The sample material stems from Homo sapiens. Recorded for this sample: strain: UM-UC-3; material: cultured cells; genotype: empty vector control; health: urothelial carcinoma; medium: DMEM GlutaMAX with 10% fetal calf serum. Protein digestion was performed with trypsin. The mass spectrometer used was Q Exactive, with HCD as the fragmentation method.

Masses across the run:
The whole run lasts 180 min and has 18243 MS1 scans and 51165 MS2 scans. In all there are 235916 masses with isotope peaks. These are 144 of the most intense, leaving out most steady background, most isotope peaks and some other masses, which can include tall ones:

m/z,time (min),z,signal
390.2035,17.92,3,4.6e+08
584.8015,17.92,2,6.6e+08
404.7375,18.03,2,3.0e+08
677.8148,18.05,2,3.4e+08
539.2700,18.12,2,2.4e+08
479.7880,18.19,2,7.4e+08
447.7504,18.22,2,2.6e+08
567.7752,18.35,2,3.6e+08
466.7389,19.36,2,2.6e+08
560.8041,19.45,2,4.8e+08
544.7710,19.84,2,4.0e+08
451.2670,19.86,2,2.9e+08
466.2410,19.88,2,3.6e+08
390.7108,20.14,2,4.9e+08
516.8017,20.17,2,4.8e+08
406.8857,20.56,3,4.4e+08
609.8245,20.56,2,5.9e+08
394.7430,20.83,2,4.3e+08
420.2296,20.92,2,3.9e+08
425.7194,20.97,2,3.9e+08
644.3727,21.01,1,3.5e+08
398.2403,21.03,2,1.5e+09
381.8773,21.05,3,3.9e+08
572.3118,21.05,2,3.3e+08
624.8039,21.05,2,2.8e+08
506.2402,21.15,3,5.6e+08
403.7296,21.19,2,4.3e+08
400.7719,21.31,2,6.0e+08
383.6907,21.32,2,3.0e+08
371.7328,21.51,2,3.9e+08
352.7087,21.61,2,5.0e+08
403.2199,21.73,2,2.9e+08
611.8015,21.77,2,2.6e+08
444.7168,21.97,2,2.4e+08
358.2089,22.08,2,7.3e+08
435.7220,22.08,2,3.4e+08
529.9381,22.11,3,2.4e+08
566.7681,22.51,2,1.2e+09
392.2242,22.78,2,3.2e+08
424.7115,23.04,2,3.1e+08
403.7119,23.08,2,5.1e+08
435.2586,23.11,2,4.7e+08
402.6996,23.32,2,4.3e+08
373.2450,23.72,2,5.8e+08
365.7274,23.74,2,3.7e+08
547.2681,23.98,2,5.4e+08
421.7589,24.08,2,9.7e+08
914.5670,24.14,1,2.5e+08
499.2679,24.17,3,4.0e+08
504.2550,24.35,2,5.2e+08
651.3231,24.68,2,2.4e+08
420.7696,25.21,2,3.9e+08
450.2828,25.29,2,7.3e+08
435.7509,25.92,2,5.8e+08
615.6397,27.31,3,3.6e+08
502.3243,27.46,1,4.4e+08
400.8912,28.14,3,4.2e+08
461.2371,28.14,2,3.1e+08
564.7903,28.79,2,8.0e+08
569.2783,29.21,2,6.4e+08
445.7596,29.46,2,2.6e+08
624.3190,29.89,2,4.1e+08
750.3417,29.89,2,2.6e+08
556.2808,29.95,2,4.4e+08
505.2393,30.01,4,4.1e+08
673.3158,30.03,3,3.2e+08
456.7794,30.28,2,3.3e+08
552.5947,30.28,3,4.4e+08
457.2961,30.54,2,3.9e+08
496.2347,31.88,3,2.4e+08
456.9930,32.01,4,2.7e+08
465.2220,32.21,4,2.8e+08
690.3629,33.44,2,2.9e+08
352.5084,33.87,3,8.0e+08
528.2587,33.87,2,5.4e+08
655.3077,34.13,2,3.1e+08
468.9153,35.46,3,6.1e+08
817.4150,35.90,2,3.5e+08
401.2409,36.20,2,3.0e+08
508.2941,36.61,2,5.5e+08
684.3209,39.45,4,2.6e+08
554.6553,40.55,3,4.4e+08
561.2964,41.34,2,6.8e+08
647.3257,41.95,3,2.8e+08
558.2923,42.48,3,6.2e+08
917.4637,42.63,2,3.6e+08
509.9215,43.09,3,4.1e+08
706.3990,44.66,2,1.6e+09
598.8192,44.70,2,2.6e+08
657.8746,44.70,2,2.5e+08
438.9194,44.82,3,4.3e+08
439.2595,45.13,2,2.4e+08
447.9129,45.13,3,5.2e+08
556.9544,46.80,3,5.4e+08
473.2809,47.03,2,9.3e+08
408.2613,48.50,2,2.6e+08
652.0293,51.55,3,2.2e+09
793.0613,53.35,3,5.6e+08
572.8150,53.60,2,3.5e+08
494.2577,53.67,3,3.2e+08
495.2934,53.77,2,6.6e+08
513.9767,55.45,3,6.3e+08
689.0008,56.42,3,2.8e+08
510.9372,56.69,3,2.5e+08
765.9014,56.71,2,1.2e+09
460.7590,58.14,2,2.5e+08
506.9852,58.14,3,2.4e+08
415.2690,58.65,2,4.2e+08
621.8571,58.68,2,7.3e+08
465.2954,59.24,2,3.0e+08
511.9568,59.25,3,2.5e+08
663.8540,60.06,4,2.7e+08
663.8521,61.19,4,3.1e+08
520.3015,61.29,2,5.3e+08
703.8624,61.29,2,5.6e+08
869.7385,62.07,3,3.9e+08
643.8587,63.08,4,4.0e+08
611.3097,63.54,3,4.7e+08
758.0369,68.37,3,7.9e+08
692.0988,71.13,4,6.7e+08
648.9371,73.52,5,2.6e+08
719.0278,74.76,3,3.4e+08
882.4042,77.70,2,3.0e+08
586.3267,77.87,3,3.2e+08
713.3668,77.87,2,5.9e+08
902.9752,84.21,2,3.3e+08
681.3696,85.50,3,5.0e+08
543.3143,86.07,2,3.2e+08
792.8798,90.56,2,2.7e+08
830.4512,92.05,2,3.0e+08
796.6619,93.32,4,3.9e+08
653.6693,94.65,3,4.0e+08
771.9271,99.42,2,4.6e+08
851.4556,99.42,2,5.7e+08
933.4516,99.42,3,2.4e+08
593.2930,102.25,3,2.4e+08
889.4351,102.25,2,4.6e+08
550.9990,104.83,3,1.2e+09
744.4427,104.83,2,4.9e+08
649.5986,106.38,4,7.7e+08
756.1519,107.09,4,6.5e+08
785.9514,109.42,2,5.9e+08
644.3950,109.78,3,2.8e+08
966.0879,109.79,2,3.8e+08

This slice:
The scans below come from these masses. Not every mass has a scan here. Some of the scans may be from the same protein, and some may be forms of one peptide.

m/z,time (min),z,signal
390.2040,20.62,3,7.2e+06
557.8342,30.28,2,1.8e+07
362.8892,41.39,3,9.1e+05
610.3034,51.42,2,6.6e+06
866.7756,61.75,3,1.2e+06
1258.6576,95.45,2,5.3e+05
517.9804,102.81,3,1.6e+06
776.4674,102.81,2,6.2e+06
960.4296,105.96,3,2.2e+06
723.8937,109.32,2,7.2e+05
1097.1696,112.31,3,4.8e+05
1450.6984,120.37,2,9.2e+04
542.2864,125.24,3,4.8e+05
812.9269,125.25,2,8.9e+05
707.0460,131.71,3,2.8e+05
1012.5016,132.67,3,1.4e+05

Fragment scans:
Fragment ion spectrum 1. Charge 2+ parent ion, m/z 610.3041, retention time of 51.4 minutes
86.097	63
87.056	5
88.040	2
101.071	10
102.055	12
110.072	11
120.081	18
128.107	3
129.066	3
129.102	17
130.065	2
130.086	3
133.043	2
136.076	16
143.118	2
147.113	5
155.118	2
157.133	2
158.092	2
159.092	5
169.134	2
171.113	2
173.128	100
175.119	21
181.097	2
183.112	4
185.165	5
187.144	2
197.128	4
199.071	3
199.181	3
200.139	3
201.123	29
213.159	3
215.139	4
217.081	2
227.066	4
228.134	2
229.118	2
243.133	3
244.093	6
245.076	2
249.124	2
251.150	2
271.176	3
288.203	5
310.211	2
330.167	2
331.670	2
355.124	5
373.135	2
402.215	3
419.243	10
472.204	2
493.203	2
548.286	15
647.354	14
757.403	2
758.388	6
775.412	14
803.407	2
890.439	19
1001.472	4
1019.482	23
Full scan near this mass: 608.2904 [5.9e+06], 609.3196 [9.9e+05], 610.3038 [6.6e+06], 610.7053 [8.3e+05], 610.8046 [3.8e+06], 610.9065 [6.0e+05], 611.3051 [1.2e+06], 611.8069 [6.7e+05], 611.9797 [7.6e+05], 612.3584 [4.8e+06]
Top candidate: SLEDQVEMLR
Posterior probability: 99%
Peak identities:
86.097	L/I immonium
88.040	D immonium
101.071	Q immonium
102.055	E immonium
158.092	y1-NH3+
173.128	a2+
175.119	y1+
183.112	b2-H2O+
200.139	int(QV-CO)
201.123	b2+
215.139	int(LE-CO)
217.081	int(ED-CO)
227.066	int(ED-H2O)
228.134	int(QV)
229.118	int(VE)
243.133	int(LE)
244.093	int(DQ)
245.076	int(ED)
271.176	y2-NH3+
288.203	y2+
330.167	b3+
355.124	int(EDQ-H2O)
373.135	int(EDQ)
402.215	y3-NH3+
419.243	y3+
472.204	int(EDQV)
548.286	y4+
647.354	y5+
757.403	y6-H2O+
758.388	y6-NH3+
775.412	y6+
890.439	y7+
1001.472	y8-H2O+
1019.482	y8+

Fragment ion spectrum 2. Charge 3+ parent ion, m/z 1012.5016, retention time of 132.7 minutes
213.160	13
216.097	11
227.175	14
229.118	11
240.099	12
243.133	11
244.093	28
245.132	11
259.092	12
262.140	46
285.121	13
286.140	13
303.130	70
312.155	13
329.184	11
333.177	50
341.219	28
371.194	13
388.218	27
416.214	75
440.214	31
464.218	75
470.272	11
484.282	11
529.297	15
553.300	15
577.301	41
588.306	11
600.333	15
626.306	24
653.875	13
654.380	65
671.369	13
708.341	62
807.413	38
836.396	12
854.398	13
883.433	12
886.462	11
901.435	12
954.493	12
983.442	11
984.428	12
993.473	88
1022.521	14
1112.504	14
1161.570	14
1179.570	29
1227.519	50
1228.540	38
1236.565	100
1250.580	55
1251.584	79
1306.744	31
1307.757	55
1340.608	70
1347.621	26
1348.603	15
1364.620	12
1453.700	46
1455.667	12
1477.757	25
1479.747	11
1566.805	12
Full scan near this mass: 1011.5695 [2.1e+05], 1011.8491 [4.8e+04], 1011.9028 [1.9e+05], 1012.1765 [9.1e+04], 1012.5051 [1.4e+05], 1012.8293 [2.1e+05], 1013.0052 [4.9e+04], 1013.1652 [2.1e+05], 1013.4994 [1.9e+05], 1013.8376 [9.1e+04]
Top candidate: STNLLAAETASLEEQLQGWGEVMLMADK
Posterior probability: 99%
Peak identities:
216.097	int(TN)
227.175	int(LL)
229.118	int(EV)
243.133	int(LE)
245.132	int(ML)
259.092	int(EE)
262.140	y2+
285.121	b3-H2O+
286.140	int(GEV)
303.130	b3+
329.184	int(TNL)
333.177	y3+
341.219	int(NLL)
371.194	int(EQL)
388.218	a4+
416.214	b4+
464.218	y4+
529.297	b5+
577.301	y5+
600.333	b6+
671.369	b7+
708.341	y6+
807.413	y7+
954.493	b10-H2O+
993.473	y9+
1236.565	y11+
1347.621	y12-NH3+
1364.620	y12+

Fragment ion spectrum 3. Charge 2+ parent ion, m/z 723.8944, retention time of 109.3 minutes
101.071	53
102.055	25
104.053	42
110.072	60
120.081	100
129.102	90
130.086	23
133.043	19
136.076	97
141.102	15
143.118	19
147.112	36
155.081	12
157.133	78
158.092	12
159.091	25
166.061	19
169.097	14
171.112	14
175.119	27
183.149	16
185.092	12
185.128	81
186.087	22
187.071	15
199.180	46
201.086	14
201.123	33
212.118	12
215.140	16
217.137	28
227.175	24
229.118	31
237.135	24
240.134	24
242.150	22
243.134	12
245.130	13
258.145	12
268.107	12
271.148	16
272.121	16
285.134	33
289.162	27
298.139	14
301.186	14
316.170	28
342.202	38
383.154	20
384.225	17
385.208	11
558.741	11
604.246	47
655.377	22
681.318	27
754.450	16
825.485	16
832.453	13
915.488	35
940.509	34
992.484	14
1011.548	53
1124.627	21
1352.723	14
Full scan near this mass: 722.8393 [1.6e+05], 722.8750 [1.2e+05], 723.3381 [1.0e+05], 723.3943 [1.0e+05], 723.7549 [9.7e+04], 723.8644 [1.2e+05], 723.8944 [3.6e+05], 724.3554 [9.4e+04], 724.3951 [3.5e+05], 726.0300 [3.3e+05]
Top candidate: LLDIC(cam)AAMGLLEK
Posterior probability: 90%
Peak identities:
102.055	E immonium
104.053	M immonium
129.102	y1-H2O+
130.086	y1-NH3+
133.043	C(cam) immonium
147.112	y1+
199.180	a2+
227.175	b2+
258.145	y2-H2O+
342.202	b3+
832.453	y8+
992.484	y9+

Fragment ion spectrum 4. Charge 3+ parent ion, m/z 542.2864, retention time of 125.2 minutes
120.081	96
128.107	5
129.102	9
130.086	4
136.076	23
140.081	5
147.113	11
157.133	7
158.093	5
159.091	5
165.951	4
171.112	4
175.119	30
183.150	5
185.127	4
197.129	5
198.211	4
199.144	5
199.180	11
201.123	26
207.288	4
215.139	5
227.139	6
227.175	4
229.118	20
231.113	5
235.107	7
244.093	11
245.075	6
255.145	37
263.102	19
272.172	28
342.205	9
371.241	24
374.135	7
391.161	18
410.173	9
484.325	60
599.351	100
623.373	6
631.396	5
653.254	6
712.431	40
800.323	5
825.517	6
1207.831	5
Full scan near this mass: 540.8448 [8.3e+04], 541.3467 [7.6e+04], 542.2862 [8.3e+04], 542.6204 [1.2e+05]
Top candidate: FDQFDFLIDIVPR
Posterior probability: 99%
Peak identities:
120.081	F immonium
158.093	y1-NH3+
175.119	y1+
197.129	int(VP)
199.180	int(LI-CO)
201.123	int(ID-CO)
227.175	int(LI)
229.118	int(ID)
235.107	a2+
244.093	int(DQ)
255.145	y2-NH3+
263.102	b2+
272.172	y2+
342.205	int(LID)
371.241	y3+
374.135	b3-NH3+
391.161	b3+
410.173	int(FDF)
484.325	y4+
599.351	y5+
653.254	b5+
712.431	y6+
800.323	b6+
825.517	y7+

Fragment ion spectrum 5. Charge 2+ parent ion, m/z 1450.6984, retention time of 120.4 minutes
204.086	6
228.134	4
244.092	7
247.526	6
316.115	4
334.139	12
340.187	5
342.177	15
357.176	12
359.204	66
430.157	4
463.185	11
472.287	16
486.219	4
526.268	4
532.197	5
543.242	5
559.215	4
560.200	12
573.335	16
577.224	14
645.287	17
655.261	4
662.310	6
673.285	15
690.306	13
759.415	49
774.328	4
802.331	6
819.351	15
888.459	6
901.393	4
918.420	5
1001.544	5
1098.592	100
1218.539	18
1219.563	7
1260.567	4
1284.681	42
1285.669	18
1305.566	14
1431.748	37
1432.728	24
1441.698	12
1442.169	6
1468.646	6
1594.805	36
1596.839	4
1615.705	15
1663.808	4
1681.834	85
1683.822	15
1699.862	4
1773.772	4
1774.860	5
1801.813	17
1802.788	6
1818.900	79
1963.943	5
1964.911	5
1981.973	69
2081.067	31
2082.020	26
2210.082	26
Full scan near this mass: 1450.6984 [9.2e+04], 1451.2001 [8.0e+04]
Top candidate: FGEENIEVYHSYFWPLEWTIPSR isolated at M+1
Posterior probability: 99%
Peak identities:
228.134	int(NI)
244.092	int(EN)
316.115	int(GEE)
334.139	b3+
340.187	int(PLE)
342.177	y3-NH3+
357.176	int(ENI)
359.204	y3+
430.157	int(GEEN)
463.185	b4+
472.287	y4+
486.219	int(EENI)
526.268	int(WPLE)
559.215	b5-H2O+
560.200	b5-NH3+
573.335	y5+
577.224	b5+
662.310	a6+
673.285	b6-NH3+
690.306	b6+
759.415	y6+
802.331	b7-NH3+
819.351	b7+
888.459	y7+
901.393	b14++
918.420	b8+
1001.544	y8+
1098.592	y9+
1218.539	b10+
1284.681	y10+
1305.566	b11+
1431.748	y11+
1441.698	precursor-NH3++
1468.646	b12+
1594.805	y12+
1615.705	b13+
1663.808	y13-H2O+
1681.834	y13+
1801.813	b14+
1818.900	y14+
1963.943	y15-H2O+
1964.911	y15-NH3+
1981.973	y15+
2210.082	y17+

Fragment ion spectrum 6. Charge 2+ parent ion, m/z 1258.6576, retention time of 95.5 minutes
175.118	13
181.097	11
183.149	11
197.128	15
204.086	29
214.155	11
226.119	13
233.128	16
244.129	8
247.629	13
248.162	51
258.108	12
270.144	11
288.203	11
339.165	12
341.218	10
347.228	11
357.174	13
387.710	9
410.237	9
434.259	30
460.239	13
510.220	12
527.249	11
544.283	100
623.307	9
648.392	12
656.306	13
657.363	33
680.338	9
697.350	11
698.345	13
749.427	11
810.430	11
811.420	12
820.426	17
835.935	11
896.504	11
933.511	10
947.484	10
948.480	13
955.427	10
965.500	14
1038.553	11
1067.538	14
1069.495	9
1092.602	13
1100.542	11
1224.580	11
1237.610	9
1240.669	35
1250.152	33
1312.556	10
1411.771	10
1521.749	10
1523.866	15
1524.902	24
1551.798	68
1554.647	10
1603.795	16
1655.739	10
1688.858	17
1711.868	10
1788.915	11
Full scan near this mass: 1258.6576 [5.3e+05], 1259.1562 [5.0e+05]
Top candidate: QLDSTIGIHPVC(cam)AEVFTTLSVTK
Posterior probability: 90%
Peak identities:
214.155	a2+
248.162	y2+
339.165	b3-H2O+
347.228	y3+
357.174	b3+
434.259	y4+
527.249	b5-H2O+
648.392	y6+
656.306	int(PVC(cam)AEV)
697.350	b7-H2O+
749.427	y7+
810.430	b8-H2O+
811.420	b8-NH3+
835.935	y15-H2O++
896.504	y8+
947.484	b9-H2O+
948.480	b9-NH3+
965.500	b9+
1250.152	precursor-NH3++
1551.798	y14+
1688.858	y15+

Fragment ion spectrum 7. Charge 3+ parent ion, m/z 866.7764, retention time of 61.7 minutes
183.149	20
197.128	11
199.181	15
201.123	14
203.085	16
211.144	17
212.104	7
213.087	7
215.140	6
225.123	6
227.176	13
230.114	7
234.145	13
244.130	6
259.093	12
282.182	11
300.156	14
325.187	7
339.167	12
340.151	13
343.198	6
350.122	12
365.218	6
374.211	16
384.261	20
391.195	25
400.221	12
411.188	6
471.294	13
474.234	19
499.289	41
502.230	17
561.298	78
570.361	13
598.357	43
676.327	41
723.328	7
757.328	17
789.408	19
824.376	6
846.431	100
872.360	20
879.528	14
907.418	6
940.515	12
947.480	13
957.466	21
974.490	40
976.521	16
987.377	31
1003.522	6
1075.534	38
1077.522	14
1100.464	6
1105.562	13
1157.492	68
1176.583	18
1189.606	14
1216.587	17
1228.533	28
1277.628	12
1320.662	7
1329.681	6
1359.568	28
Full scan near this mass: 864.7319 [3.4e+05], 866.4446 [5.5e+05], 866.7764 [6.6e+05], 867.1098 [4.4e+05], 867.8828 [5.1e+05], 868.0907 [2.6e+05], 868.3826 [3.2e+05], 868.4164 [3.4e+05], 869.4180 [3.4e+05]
Top candidate: no peptide assigned

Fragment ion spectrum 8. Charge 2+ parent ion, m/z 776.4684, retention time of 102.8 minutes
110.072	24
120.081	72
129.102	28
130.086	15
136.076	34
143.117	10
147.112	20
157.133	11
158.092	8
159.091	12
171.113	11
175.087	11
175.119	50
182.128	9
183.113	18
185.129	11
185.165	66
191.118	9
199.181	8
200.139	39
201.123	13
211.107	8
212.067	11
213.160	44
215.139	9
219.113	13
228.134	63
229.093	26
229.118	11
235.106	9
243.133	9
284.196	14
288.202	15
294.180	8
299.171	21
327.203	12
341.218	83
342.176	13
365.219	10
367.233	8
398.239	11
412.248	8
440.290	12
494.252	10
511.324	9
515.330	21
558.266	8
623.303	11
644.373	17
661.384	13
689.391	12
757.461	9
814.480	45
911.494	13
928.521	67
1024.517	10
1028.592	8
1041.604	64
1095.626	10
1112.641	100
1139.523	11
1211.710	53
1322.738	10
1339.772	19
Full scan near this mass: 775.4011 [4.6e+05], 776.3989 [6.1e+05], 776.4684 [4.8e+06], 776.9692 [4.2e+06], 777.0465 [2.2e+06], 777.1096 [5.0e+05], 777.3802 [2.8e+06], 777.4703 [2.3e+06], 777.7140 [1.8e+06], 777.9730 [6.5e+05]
Top candidate: IVQVALNGLENILR
Posterior probability: 99%
Peak identities:
143.117	int(VA-CO)
157.133	int(AL-CO)
158.092	y1-NH3+
171.113	int(VA)
175.119	y1+
185.129	int(AL)
185.165	a2+
200.139	int(VQ-CO)
213.160	b2+
215.139	int(LE-CO)
228.134	int(VQ)
243.133	int(LE)
284.196	int(VAL)
288.202	y2+
299.171	int(QVA)
327.203	int(VQV)
341.218	b3+
398.239	int(VQVA)
440.290	b4+
511.324	b5+
515.330	y4+
644.373	y5+
661.384	y12-H2O++
757.461	y6+
814.480	y7+
911.494	y8-NH3+
928.521	y8+
1041.604	y9+
1095.626	y10-NH3+
1112.641	y10+
1211.710	y11+
1322.738	y12-NH3+
1339.772	y12+

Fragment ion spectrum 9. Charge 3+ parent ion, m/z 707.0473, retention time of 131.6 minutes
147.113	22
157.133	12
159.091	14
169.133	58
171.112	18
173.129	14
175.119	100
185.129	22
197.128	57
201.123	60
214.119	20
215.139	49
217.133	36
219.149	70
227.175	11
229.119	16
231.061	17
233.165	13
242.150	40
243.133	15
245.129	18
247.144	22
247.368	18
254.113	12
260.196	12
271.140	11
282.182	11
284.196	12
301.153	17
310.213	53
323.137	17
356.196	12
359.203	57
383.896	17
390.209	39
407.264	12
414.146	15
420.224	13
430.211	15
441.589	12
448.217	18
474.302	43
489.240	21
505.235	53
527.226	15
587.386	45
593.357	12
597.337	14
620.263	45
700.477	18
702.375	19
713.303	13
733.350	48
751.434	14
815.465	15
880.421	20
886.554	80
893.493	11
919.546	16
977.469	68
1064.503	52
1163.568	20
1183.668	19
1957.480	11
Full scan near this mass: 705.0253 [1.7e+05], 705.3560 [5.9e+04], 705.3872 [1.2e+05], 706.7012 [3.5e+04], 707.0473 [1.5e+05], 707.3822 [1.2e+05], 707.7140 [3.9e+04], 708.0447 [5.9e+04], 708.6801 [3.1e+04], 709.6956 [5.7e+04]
Top candidate: VFPVLWTLVSPFIDDNTR
Posterior probability: 99%
Peak identities:
159.091	W immonium
175.119	y1+
219.149	a2+
247.144	b2+
310.213	int(PVL)
390.209	y3+
489.240	y8++
505.235	y4+
597.337	int(PVLWT)
620.263	y5+
733.350	y6+
880.421	y7+
977.469	y8+
1064.503	y9+
1163.568	y10+

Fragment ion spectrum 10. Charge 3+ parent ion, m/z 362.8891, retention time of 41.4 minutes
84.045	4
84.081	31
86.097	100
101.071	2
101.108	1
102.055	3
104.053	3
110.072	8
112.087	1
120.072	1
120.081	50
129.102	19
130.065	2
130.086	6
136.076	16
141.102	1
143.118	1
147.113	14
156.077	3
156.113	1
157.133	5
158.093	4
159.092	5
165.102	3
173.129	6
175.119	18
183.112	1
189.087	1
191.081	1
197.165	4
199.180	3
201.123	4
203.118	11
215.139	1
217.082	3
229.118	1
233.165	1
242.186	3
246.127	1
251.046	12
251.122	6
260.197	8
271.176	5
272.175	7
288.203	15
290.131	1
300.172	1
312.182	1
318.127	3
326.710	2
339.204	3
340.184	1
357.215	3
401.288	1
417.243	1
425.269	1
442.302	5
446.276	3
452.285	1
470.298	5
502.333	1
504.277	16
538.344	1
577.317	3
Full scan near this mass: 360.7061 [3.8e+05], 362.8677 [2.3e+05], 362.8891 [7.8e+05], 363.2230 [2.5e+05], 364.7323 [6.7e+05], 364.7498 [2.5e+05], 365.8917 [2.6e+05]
Top candidate: KLDLISELR
Posterior probability: 99%
Peak identities:
84.045	E-H2O immonium
84.081	K-NH3 immonium
86.097	L/I immonium
101.108	a1+
102.055	E immonium
112.087	R-NH3 immonium
158.093	y1-NH3+
175.119	y1+
242.186	b2+
271.176	y2-NH3+
288.203	y2+
339.204	b3-H2O+
340.184	b3-NH3+
357.215	b3+
417.243	y3+
442.302	a4+
452.285	b4-H2O+
470.298	b4+
504.277	y4+

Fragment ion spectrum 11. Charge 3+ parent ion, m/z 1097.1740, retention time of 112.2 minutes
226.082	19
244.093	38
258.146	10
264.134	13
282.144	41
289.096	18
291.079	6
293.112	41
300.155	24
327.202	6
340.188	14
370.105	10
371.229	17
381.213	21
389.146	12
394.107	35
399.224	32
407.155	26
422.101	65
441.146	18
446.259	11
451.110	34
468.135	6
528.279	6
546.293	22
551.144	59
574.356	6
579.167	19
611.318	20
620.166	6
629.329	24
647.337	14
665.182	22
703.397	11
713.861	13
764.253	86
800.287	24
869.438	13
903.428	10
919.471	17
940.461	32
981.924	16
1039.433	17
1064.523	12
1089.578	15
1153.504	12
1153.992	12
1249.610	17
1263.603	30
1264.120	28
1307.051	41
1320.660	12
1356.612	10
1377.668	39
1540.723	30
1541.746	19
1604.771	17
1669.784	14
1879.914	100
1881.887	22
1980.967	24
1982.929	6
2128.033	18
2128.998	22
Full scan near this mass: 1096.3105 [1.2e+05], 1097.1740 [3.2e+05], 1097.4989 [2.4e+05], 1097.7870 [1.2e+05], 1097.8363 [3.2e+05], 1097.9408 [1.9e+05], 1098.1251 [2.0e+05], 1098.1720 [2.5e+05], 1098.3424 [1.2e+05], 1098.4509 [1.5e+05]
Top candidate: C(pyrocam)DYENVPTTVFTPLEYGAC(cam)GLSEEKAVEK
Posterior probability: 70%
Peak identities:
226.082	int(EN-H2O)
244.093	int(EN)
258.146	y2-H2O+
282.144	int(PTT-H2O)
289.096	int(GAC(cam))
293.112	int(YE)
300.155	int(PTT)
340.188	int(PLE)
389.146	int(YEN-H2O)
394.107	a3+
399.224	int(VPTT)
407.155	int(YEN)
422.101	b3+
446.259	y4+
546.293	int(PTTVF)
551.144	b4+
574.356	y5+
647.337	int(PTTVFT)
665.182	b5+
703.397	y6+
764.253	b6+
919.471	y8+
940.461	y17++
1064.523	y19++
1089.578	y10+
1249.610	y11+
1320.660	y12+
1377.668	y13+
1540.723	y14+
1669.784	y15+
1879.914	y17+
1980.967	y18+
2128.033	y19+

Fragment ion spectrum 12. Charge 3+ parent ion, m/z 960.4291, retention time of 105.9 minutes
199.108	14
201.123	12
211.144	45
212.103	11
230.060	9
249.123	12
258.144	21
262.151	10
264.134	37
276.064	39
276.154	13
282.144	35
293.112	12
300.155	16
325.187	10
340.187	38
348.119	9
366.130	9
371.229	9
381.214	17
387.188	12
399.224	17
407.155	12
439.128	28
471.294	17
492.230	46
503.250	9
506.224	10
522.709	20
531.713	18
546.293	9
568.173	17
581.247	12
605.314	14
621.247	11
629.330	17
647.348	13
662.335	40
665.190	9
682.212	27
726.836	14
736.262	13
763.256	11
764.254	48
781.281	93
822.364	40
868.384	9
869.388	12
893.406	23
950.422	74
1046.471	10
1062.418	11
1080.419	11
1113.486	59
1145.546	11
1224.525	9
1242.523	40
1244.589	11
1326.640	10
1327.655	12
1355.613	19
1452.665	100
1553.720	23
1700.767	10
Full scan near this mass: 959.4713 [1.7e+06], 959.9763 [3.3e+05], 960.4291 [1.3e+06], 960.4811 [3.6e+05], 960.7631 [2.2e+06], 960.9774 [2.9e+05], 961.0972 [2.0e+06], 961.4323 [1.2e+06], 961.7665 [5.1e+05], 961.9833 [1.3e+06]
Top candidate: C(cam)DYENVPTTVFTPLEYGAC(cam)GLSEEK
Posterior probability: 99%
Peak identities:
199.108	int(PT)
201.123	int(TV)
211.144	int(PL)
249.123	int(FT)
258.144	y2-H2O+
276.064	b2+
276.154	y2+
282.144	int(PTT-H2O)
293.112	int(YE)
300.155	int(PTT)
340.187	int(PLE)
387.188	y3-H2O+
399.224	int(VPTT)
407.155	int(YEN)
439.128	b3+
492.230	y4+
503.250	int(PLEY)
506.224	int(YENV)
546.293	int(PTTVF)
568.173	b4+
605.314	y5+
662.335	y6+
665.190	b5-NH3+
682.212	b5+
726.836	y13++
764.254	b6-NH3+
781.281	b6+
822.364	y7+
893.406	y8+
950.422	y9+
1062.418	b9-H2O+
1080.419	b9+
1113.486	y10+
1224.525	y11-H2O+
1242.523	y11+
1355.613	y12+
1452.665	y13+
1553.720	y14+
1700.767	y15+

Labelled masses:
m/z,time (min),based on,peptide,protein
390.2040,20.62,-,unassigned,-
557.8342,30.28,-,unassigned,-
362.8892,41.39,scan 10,KLDLISELR,WASHC4
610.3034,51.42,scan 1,SLEDQVEMLR,PRKCSH
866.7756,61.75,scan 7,unassigned,-
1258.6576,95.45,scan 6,QLDSTIGIHPVC(cam)AEVFTTLSVTK,TXNRD1
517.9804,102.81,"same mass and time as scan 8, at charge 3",IVQVALNGLENILR,KPNA1 (or a close relative)
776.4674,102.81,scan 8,IVQVALNGLENILR,KPNA1 (or a close relative)
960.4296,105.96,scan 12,C(cam)DYENVPTTVFTPLEYGAC(cam)GLSEEK,TXNRD1
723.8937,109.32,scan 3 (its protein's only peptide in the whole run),LLDIC(cam)AAMGLLEK,ASMTL (rests on one peptide)
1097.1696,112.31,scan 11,C(pyrocam)DYENVPTTVFTPLEYGAC(cam)GLSEEKAVEK (uncertain),"TXNRD1, if the peptide is right"
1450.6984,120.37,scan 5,FGEENIEVYHSYFWPLEWTIPSR isolated at M+1,TXNRD1
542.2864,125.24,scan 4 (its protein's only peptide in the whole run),FDQFDFLIDIVPR,NFYC (rests on one peptide)
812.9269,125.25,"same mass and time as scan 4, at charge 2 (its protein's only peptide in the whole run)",FDQFDFLIDIVPR,NFYC (rests on one peptide)
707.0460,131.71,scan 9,VFPVLWTLVSPFIDDNTR,SEC14L1
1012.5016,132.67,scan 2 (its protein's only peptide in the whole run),STNLLAAETASLEEQLQGWGEVMLMADK,ARL6IP1 (rests on one peptide)

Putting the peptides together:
- Scans 5, 6 and 12: 3 peptides of Thioredoxin reductase 1, cytoplasmic (TXNRD1, Q16881). These scans cover residues 515-539, 544-566 and 614-636 of its 649 residues. Scan 11 may belong here too.